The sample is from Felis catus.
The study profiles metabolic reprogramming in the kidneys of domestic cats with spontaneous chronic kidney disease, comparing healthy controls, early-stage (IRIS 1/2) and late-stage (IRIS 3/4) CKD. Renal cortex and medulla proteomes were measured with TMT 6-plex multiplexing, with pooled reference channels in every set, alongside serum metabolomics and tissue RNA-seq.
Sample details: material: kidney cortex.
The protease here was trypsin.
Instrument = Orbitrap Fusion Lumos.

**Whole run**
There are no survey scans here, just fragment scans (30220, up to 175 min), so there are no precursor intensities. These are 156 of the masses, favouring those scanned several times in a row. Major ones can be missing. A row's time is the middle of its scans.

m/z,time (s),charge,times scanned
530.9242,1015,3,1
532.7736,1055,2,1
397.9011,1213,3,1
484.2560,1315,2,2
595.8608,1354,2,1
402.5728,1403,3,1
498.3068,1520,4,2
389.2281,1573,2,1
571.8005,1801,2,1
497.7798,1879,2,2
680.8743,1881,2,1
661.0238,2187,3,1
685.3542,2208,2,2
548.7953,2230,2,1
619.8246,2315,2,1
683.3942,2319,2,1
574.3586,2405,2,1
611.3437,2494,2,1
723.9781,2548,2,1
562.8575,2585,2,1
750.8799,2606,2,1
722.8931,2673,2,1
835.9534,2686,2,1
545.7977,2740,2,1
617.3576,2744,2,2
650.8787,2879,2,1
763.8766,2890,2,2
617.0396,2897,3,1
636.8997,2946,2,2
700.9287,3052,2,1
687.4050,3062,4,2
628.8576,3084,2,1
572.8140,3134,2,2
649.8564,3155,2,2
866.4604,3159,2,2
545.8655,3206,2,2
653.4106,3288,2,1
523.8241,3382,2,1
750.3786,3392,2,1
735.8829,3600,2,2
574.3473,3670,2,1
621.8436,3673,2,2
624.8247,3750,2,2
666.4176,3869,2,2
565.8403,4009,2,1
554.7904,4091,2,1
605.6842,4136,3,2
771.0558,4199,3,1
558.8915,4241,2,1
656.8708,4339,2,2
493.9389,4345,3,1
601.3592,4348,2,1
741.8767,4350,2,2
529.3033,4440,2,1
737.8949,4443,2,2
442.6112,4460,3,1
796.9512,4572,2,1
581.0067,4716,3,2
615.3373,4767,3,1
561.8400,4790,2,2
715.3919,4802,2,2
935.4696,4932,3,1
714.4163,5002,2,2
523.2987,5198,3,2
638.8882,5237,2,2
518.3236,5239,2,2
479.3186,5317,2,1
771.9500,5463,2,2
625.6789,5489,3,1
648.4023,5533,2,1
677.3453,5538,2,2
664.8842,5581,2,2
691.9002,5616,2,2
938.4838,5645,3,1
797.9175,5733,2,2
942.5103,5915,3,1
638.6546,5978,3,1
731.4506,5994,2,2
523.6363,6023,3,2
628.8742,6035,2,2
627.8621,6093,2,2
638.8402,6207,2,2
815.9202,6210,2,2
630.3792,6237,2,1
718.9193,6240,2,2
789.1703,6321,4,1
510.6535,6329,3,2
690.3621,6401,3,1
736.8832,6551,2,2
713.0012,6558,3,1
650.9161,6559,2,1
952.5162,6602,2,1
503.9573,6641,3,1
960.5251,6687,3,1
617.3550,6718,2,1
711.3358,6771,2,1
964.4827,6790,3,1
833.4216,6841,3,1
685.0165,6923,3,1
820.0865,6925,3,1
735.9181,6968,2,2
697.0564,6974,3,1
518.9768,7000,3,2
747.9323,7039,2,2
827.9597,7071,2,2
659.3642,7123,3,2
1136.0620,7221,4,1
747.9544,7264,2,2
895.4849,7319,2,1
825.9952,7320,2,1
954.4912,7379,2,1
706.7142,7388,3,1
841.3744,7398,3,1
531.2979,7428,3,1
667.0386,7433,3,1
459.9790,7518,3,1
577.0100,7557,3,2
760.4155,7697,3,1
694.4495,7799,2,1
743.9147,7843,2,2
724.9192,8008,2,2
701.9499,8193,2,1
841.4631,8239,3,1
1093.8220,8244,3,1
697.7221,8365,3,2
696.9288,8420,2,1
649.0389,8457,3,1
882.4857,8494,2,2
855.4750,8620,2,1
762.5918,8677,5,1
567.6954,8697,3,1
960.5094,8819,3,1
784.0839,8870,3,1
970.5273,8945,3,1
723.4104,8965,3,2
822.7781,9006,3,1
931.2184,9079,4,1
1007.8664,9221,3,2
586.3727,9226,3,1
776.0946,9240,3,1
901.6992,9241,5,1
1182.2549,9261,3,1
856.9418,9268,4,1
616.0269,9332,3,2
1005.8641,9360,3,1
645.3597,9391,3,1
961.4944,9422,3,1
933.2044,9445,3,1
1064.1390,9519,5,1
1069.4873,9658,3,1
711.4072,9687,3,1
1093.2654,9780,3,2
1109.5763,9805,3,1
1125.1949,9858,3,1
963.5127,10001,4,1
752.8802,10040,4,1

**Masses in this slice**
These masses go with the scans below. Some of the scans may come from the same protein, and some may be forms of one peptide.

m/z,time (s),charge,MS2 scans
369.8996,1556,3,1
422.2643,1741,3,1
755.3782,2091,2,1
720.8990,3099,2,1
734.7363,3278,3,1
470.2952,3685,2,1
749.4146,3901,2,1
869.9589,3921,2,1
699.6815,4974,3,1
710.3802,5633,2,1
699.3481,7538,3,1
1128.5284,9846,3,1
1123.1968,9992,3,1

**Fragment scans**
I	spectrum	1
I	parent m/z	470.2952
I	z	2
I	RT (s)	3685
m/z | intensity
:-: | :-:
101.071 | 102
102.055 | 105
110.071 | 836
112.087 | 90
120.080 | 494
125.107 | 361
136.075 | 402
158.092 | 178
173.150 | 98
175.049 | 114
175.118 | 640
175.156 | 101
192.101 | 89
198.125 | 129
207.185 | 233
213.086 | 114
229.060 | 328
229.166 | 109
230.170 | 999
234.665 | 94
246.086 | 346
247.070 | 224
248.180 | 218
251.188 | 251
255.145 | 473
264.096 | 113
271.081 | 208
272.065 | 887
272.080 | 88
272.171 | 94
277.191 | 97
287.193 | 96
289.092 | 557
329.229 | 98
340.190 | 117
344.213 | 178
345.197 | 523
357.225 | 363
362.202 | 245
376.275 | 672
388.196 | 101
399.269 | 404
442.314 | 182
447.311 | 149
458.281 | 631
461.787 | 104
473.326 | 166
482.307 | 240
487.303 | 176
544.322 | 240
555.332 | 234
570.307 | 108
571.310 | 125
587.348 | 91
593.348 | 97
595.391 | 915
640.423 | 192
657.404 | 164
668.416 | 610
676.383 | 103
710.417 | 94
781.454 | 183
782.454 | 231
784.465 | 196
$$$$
Putative peptide: [+42.0106]-SRRLLPR, probability 0.40
From: RRM domain-containing protein (HNRNPL, A0ABI8AAC1), if the peptide is right
Annotated peaks: a1 at 102.055 | imm. R-NH3 at 112.087 | y1-NH3 at 158.092 | y1 at 175.118 | y2-NH3 at 255.145 | y2 at 272.171 | prec-NH3^2 at 461.787 | b4 at 555.332 | a5 at 640.423 | b5 at 668.416

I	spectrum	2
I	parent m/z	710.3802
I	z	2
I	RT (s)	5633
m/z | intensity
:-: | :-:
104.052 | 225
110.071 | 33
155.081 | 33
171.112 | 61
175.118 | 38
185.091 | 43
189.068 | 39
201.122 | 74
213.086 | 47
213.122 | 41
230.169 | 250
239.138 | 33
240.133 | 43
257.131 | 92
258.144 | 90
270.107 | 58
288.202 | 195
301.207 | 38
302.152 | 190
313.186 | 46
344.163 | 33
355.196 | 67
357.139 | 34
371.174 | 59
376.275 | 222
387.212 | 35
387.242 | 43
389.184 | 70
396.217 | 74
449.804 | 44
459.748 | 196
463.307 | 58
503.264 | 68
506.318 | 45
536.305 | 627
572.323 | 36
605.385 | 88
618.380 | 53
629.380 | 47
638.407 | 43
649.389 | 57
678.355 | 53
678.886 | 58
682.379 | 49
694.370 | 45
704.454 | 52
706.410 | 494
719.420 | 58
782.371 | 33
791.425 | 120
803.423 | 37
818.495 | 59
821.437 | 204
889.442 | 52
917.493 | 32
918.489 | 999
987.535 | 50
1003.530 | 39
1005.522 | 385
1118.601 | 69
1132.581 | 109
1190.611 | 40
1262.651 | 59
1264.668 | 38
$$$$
Putative peptide: LGMLSPDGIC[+57.0215]K[+229.1629], probability 0.99
From: Fatty acid synthase (FASN, A0ABI7YDG3)
Annotated peaks: imm. M at 104.052 | b2 at 171.112 | internal SP at 185.091 | internal GM at 189.068 | internal LS at 201.122 | internal PD at 213.086 | tag ion at 230.169 | internal PDG at 270.107 | b3 at 302.152 | internal SPDG at 357.139 | y1 at 376.275 | internal GMLS at 389.184 | y6^2 at 459.748 | y7^2 at 503.264 | y2 at 536.305 | y3 at 649.389 | y4 at 706.410 | y5-H2O at 803.423 | y5 at 821.437 | y6 at 918.489 | y7 at 1005.522 | y8 at 1118.601

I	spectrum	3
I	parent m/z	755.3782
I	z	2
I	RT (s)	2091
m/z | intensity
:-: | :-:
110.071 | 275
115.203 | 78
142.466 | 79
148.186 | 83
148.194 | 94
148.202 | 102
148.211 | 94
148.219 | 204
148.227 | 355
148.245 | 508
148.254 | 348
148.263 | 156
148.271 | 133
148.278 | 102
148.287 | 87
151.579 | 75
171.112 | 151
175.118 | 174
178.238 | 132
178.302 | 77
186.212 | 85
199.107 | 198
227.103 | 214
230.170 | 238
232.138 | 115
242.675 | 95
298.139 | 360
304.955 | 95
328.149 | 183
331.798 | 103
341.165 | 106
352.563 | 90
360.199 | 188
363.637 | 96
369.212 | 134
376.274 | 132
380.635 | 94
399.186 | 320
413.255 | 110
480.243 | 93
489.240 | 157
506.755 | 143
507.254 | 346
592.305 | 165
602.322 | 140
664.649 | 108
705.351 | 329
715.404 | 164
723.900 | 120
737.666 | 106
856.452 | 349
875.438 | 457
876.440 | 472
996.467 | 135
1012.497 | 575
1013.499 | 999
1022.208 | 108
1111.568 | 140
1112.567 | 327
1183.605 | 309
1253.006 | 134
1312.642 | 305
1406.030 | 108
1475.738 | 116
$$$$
Putative peptide: TPEAVHC[+57.0215]LLEQGR, probability 0.99
From: Fatty acid synthase (FASN, A0ABI7YDG3)
Annotated peaks: imm. H at 110.071 | a2 at 171.112 | y1 at 175.118 | b2 at 199.107 | y2 at 232.138 | internal PEA at 298.139 | b3 at 328.149 | y3 at 360.199 | b4 at 399.186 | b5-H2O at 480.243 | y4 at 489.240 | y8^2 at 506.755 | y5 at 602.322 | y6 at 715.404 | y7 at 875.438 | y7 isotope at 876.440 | y8 at 1012.497 | y9 at 1111.568

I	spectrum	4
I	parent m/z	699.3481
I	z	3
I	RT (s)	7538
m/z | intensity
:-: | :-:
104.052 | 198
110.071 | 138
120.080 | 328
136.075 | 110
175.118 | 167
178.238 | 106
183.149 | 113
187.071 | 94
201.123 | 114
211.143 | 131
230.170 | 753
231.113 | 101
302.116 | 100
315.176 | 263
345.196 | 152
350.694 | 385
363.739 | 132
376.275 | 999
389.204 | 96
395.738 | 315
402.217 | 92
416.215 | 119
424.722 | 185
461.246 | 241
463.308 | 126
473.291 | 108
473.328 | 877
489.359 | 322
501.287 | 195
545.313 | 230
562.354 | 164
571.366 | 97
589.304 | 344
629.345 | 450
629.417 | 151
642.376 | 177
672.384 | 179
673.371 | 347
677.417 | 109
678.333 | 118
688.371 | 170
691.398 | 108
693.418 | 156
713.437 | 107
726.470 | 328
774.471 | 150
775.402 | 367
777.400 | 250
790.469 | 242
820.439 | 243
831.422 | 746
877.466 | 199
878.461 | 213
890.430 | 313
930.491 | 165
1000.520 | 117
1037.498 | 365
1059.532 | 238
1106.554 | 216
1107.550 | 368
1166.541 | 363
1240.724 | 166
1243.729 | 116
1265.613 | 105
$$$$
Putative peptide: [+229.1629]-N[+0.9840]GVQAMVEFDSVQSAQR, probability 0.99
From: RRM domain-containing protein (HNRNPL, A0ABI8AAC1)
Annotated peaks: imm. M at 104.052 | imm. F at 120.080 | y1 at 175.118 | tag ion at 230.170 | b1 at 345.196 | b2 at 402.217 | y4 at 461.246 | a3 at 473.291 | b3 at 501.287 | y5 at 589.304 | b4 at 629.345 | y6 at 688.371 | y7 at 775.402 | b6 at 831.422 | y8 at 890.430 | b7 at 930.491 | y9 at 1037.498 | b8 at 1059.532 | y10 at 1166.541 | y11 at 1265.613

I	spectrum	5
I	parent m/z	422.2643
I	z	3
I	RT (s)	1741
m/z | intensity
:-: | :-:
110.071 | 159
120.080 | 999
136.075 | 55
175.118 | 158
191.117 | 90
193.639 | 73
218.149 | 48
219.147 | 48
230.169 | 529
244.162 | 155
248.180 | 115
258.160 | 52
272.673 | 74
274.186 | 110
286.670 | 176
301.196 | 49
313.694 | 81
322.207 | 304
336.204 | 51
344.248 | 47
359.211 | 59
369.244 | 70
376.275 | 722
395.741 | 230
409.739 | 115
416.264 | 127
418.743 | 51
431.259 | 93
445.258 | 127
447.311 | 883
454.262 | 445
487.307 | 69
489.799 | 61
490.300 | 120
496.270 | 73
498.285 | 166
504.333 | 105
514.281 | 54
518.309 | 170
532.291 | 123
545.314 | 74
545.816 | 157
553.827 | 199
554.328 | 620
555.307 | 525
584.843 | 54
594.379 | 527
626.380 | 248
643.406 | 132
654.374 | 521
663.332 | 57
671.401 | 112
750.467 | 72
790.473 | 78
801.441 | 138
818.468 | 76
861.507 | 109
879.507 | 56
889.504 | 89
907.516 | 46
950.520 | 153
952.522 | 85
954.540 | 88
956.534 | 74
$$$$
Putative peptide: [+229.1629]-REGVFAK[+229.1629], probability 0.99
From: Fatty acid synthase (FASN, A0ABI7YDG3)
Annotated peaks: imm. F at 120.080 | b1^2 at 193.639 | tag ion at 230.169 | b2^2 at 258.160 | b3^2 at 286.670 | b4^2 at 336.204 | y1 at 376.275 | b5^2 at 409.739 | b6^2 at 445.258 | y2 at 447.311 | b2-NH3 at 498.285 | b3-H2O at 554.328 | b3-NH3 at 555.307 | y3 at 594.379 | a4 at 643.406 | b4-NH3 at 654.374 | b4 at 671.401 | y5 at 750.467 | a5 at 790.473 | b5-NH3 at 801.441 | b5 at 818.468 | y6-H2O at 861.507 | y6 at 879.507 | b6 at 889.504

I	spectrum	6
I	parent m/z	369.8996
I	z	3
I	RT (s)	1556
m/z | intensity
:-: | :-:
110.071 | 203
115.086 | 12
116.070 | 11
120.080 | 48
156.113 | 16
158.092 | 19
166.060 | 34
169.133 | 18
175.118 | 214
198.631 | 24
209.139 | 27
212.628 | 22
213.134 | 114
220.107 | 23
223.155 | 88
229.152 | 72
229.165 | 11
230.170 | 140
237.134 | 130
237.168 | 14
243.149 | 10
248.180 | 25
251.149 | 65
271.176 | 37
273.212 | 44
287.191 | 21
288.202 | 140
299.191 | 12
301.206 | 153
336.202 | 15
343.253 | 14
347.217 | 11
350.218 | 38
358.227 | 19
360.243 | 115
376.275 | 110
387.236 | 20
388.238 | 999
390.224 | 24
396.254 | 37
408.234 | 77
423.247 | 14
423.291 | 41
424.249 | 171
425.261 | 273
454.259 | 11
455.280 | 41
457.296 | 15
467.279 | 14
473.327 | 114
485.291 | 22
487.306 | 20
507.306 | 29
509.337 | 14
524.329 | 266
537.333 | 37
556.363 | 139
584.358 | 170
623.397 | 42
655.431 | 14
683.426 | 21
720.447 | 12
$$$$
Putative peptide: [+229.1629]-ASPVVHIR, probability 0.99
From: RRM domain-containing protein (HNRNPL, A0ABI8AAC1)
Annotated peaks: imm. H at 110.071 | y1-NH3 at 158.092 | y1 at 175.118 | internal VH-CO at 209.139 | y3^2 at 213.134 | internal HI-CO at 223.155 | tag ion at 230.170 | internal VH at 237.134 | internal HI at 251.149 | y2-NH3 at 271.176 | a1 at 273.212 | y2 at 288.202 | b1 at 301.206 | internal VVH at 336.202 | internal VHI at 350.218 | a2 at 360.243 | b2 at 388.238 | y3-NH3 at 408.234 | y3 at 425.261 | a3 at 457.296 | b3-H2O at 467.279 | b3 at 485.291 | y4-NH3 at 507.306 | y4 at 524.329 | a4 at 556.363 | b4 at 584.358 | y5 at 623.397 | a5 at 655.431 | b5 at 683.426 | y6 at 720.447

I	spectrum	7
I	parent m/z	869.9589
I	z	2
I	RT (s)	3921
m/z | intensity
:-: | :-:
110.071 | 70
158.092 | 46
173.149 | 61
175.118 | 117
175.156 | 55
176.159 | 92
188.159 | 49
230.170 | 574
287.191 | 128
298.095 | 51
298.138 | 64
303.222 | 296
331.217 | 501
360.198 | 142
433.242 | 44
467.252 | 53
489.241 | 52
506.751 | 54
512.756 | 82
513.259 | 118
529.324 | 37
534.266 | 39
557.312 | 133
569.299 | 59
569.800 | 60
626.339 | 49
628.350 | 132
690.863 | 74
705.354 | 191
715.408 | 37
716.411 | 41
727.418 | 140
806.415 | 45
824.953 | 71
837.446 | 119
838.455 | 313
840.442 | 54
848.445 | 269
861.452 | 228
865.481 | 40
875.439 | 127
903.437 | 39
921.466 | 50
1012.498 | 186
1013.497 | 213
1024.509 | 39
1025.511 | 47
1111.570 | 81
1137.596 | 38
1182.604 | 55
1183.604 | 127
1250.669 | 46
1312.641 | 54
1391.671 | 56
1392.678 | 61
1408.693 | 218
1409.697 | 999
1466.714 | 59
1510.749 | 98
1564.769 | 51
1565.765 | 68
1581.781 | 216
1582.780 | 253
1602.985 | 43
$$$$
Against scan 3, the neutral mass is about 229.16 Da heavier. Recurring here: scan 3's y1, y3, y4, y6, y7, y8, y8^2 and y9. Moved by the same mass: scan 3's b3 to 557.312, b4 to 628.350.
Putative peptide: [+229.1629]-TPEAVHC[+57.0215]LLEQGR, probability 0.99
From: Fatty acid synthase (FASN, A0ABI7YDG3)
Annotated peaks: imm. H at 110.071 | y1-NH3 at 158.092 | y1 at 175.118 | tag ion at 230.170 | internal PEA at 298.138 | a1 at 303.222 | b1 at 331.217 | y3 at 360.198 | y4 at 489.241 | y8^2 at 506.751 | b7^2 at 512.756 | a3 at 529.324 | internal PEAVH at 534.266 | b3 at 557.312 | b8^2 at 569.299 | b8^2 isotope at 569.800 | b4 at 628.350 | y6 at 715.408 | b5 at 727.418 | prec-NH3^2 at 861.452 | y7 at 875.439 | y8 at 1012.498 | y8 isotope at 1013.497 | b7 at 1024.509 | b7 isotope at 1025.511 | y9 at 1111.570 | b8 at 1137.596 | y10 at 1182.604 | b9 at 1250.669 | y12-NH3 at 1391.671 | y12-NH3 isotope at 1392.678 | y12 at 1408.693

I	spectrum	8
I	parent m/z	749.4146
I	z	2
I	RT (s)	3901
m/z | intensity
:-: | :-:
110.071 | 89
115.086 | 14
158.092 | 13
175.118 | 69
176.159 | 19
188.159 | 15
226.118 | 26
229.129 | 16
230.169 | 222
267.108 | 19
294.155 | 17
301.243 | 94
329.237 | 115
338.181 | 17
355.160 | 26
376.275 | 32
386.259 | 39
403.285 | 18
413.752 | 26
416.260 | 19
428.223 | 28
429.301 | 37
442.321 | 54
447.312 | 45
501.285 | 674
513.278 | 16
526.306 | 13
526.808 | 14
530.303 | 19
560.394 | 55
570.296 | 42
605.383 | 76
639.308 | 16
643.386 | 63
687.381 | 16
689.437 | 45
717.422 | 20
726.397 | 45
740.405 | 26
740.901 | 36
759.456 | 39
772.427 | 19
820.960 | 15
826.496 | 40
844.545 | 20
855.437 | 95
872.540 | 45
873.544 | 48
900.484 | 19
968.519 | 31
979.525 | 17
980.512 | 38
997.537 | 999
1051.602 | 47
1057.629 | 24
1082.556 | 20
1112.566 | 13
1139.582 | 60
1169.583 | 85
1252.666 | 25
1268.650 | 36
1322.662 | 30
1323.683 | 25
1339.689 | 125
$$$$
Putative peptide: [+229.1629]-VGDPQELNGIAR, probability 0.99
From: Fatty acid synthase (FASN, A0ABI7YDG3)
Annotated peaks: y1-NH3 at 158.092 | y1 at 175.118 | internal PQ at 226.118 | y2-NH3 at 229.129 | tag ion at 230.169 | a1 at 301.243 | b1 at 329.237 | internal PQE at 355.160 | b2 at 386.259 | y4 at 416.260 | b3 at 501.285 | y5-NH3 at 513.278 | y5 at 530.303 | internal PQELNG at 639.308 | y6 at 643.386 | b5 at 726.397 | prec-H2O^2 at 740.405 | prec-NH3^2 at 740.901 | y7 at 772.427 | b6 at 855.437 | y8 at 900.484 | b7 at 968.519 | y9-H2O at 979.525 | y9-NH3 at 980.512 | y9 at 997.537 | b8 at 1082.556 | y10 at 1112.566 | b9 at 1139.582 | y11 at 1169.583 | b10 at 1252.666
Likely interfering peptide: [+229.1629]-VIYPGLPSHPQHELAK[+229.1629] (3+), giving y1 at 376.275 | b2 at 442.321 | y2 at 447.312 | y3 at 560.394 | b3 at 605.383 | y4 at 689.437 | b5 at 759.456 | y5 at 826.496 | b6 at 872.540 | y7 at 1051.602

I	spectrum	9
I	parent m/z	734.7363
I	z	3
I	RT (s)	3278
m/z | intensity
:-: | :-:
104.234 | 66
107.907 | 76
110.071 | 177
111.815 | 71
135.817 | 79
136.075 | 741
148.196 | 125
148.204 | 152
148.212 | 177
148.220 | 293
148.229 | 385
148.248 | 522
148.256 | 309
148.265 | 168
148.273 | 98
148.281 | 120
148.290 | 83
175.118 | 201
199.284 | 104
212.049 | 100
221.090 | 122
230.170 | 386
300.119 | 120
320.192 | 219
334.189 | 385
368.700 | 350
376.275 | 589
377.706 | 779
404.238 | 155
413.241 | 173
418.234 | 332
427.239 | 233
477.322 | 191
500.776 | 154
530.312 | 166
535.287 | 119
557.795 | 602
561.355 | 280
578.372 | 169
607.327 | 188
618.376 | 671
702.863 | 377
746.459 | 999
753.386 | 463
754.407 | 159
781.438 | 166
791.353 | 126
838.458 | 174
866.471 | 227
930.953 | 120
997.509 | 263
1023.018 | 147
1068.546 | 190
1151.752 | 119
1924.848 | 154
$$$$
Putative peptide: [+229.1629]-VNSHSVFNVNEPATTK[+229.1629], probability 0.99
From: Dihydroxyacetone phosphate acyltransferase (GNPAT, A0ABI7XL19)
Annotated peaks: imm. H at 110.071 | tag ion at 230.170 | b4^2 at 334.189 | b5-H2O^2 at 368.700 | y1 at 376.275 | b5^2 at 377.706 | b6-H2O^2 at 418.234 | b6^2 at 427.239 | y2 at 477.322 | b7^2 at 500.776 | b3 at 530.312 | b8^2 at 557.795 | y3 at 578.372 | b9^2 at 607.327 | y5 at 746.459 | b5 at 754.407

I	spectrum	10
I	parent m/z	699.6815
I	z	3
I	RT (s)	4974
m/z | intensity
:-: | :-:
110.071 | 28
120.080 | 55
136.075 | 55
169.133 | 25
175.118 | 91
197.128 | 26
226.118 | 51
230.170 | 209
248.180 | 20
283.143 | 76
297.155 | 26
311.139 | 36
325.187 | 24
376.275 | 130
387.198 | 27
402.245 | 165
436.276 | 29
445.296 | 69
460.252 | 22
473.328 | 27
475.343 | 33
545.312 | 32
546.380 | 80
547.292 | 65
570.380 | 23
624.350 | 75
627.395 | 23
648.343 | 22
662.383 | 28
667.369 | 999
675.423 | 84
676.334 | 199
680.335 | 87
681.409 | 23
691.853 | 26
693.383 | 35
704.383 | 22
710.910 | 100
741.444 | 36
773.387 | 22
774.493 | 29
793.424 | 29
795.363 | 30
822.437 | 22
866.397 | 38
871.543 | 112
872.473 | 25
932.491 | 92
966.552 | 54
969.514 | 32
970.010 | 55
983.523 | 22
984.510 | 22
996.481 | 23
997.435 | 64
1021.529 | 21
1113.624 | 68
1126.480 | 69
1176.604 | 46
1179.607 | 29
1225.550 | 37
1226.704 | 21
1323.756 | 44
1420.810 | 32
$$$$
Putative peptide: SK[+229.1629]PGAAMVEMADGYAVDR, probability 0.99
From: RRM domain-containing protein (HNRNPL, A0ABI8AAC1)
Annotated peaks: imm. Y at 136.075 | y1 at 175.118 | tag ion at 230.170 | b2 at 445.296 | y4 at 460.252 | y6 at 680.335 | b6 at 741.444 | y7 at 795.363 | y8 at 866.397 | y9 at 997.435 | y10 at 1126.480 | y11 at 1225.550

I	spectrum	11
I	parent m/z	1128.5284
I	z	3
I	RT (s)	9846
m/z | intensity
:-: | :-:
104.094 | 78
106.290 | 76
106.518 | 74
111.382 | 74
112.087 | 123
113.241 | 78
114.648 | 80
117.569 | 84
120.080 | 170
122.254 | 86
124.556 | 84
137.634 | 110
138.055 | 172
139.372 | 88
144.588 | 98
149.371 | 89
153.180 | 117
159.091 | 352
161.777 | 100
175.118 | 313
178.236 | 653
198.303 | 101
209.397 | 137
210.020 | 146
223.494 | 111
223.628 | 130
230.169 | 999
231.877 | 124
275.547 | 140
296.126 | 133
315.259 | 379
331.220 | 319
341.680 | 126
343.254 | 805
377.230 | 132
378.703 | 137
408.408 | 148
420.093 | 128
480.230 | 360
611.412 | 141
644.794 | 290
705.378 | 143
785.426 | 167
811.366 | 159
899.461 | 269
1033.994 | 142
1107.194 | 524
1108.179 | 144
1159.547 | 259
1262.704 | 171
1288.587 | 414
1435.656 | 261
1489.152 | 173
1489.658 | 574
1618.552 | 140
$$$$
Putative peptide: [+229.1629]-LPESENMEEFWANLIGGVDM[+15.9949]VTDDDRR, probability 0.90
From: Fatty acid synthase (FASN, A0ABI7YDG3)
Annotated peaks: imm. R-NH3 at 112.087 | imm. F at 120.080 | imm. W at 159.091 | y1 at 175.118 | y3^2 at 223.628 | tag ion at 230.169 | a1 at 315.259 | y2 at 331.220 | b1 at 343.254 | b5 at 785.426 | b6 at 899.461 | prec-CH4SO^3 at 1107.194 | b8 at 1159.547 | b9 at 1288.587 | b10 at 1435.656

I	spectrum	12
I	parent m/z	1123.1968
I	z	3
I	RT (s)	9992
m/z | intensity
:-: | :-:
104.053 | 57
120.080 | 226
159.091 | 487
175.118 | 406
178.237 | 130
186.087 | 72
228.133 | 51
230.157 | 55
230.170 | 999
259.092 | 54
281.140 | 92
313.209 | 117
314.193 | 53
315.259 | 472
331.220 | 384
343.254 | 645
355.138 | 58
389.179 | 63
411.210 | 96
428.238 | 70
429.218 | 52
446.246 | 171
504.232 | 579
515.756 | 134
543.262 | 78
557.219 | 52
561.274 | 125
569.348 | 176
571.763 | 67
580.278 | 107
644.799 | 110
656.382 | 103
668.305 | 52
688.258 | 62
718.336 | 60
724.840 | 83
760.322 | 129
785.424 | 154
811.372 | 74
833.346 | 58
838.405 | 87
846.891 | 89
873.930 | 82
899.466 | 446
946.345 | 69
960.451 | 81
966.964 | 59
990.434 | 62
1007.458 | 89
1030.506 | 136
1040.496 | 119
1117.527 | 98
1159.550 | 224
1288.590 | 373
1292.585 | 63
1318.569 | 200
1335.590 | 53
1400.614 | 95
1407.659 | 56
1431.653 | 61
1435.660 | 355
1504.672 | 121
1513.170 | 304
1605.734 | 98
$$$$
Relative to scan 11, this peptide measures about 15.99 Da lighter. Recurring here: scan 11's b1, b5, b6, b8, b9, b10, y1 and y2.
Putative peptide: [+229.1629]-LPESENMEEFWANLIGGVDMVTDDDRR, probability 0.99
From: Fatty acid synthase (FASN, A0ABI7YDG3)
Annotated peaks: imm. M at 104.053 | imm. F at 120.080 | imm. W at 159.091 | y1 at 175.118 | internal AN at 186.087 | internal NL at 228.133 | tag ion at 230.170 | internal EE at 259.092 | y4^2 at 281.140 | y2-H2O at 313.209 | y2-NH3 at 314.193 | a1 at 315.259 | y2 at 331.220 | b1 at 343.254 | y6^2 at 389.179 | y3-H2O at 428.238 | y3-NH3 at 429.218 | y3 at 446.246 | y8^2 at 504.232 | y4-H2O at 543.262 | internal PESEN at 557.219 | y4 at 561.274 | b3 at 569.348 | b4 at 656.382 | y12^2 at 668.305 | internal PESENM at 688.258 | y13^2 at 724.840 | y6-NH3 at 760.322 | b5 at 785.424 | y15^2 at 838.405 | y16^2 at 873.930 | b6 at 899.466 | y17^2 at 966.964 | y8-NH3 at 990.434 | y8 at 1007.458 | b7 at 1030.506 | y18^2 at 1040.496 | prec-NH3^3 at 1117.527 | b8 at 1159.550 | b9 at 1288.590 | y12-NH3 at 1318.569 | y12 at 1335.590 | a10 at 1407.659 | y13-NH3 at 1431.653 | b10 at 1435.660 | y26^2 at 1513.170

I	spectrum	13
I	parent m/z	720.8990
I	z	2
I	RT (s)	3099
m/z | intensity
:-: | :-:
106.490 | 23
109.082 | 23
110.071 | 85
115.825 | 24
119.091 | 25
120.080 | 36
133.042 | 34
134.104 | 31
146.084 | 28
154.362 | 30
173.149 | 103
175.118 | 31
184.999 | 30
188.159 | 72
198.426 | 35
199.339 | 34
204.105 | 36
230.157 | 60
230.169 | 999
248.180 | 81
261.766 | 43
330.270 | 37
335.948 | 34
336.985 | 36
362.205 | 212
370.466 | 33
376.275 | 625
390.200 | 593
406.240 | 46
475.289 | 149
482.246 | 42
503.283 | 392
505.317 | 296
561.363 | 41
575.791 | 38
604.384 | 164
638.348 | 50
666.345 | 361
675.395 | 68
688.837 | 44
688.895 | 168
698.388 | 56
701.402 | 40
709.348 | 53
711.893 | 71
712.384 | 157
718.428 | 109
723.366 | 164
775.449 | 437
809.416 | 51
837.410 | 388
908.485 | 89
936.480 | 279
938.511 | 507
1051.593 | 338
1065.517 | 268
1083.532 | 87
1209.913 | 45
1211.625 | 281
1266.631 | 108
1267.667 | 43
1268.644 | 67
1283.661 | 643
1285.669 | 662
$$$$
Putative peptide: [+229.1629]-C[+57.0215]LYGNVEK[+229.1629], probability 0.99
From: RRM domain-containing protein (HNRNPL, A0ABI8AAC1)
Annotated peaks: imm. C(cam) at 133.042 | tag ion at 230.169 | a1 at 362.205 | y1 at 376.275 | b1 at 390.200 | a2 at 475.289 | b2 at 503.283 | y2 at 505.317 | y3 at 604.384 | a3 at 638.348 | b3 at 666.345 | y4-NH3 at 701.402 | prec-H2O^2 at 711.893 | prec-NH3^2 at 712.384 | y4 at 718.428 | b4 at 723.366 | y5 at 775.449 | a5 at 809.416 | b5 at 837.410 | a6 at 908.485 | b6 at 936.480 | y6 at 938.511 | y7 at 1051.593 | b7 at 1065.517

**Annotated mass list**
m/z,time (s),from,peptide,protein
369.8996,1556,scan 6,[+229.1629]-ASPVVHIR,HNRNPL
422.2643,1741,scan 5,[+229.1629]-REGVFAK[+229.1629],FASN
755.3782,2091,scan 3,TPEAVHC[+57.0215]LLEQGR,FASN
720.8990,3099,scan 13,[+229.1629]-C[+57.0215]LYGNVEK[+229.1629],HNRNPL
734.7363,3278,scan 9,[+229.1629]-VNSHSVFNVNEPATTK[+229.1629],GNPAT
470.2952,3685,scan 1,[+42.0106]-SRRLLPR (only a guess),"HNRNPL, if the peptide is right"
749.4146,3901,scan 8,[+229.1629]-VGDPQELNGIAR,FASN
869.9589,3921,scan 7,[+229.1629]-TPEAVHC[+57.0215]LLEQGR,FASN
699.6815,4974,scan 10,SK[+229.1629]PGAAMVEMADGYAVDR,HNRNPL
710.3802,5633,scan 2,LGMLSPDGIC[+57.0215]K[+229.1629],FASN
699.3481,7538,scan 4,[+229.1629]-N[+0.9840]GVQAMVEFDSVQSAQR,HNRNPL
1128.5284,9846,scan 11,[+229.1629]-LPESENMEEFWANLIGGVDM[+15.9949]VTDDDRR,FASN
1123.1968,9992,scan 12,[+229.1629]-LPESENMEEFWANLIGGVDMVTDDDRR,FASN

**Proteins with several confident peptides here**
- Scans 2, 3, 5, 7, 8, 11 and 12: 5 peptides of Fatty acid synthase (FASN, A0ABI7YDG3). These scans cover residues 166-192, 356-366, 452-463, 583-595 and 820-826 of its 2668 residues.
- Scans 4, 6, 10 and 13: 4 peptides of RRM domain-containing protein (HNRNPL, A0ABI8AAC1). These scans cover residues 99-106, 229-245, 440-447 and 453-470 of its 625 residues. Scan 1 may belong here too.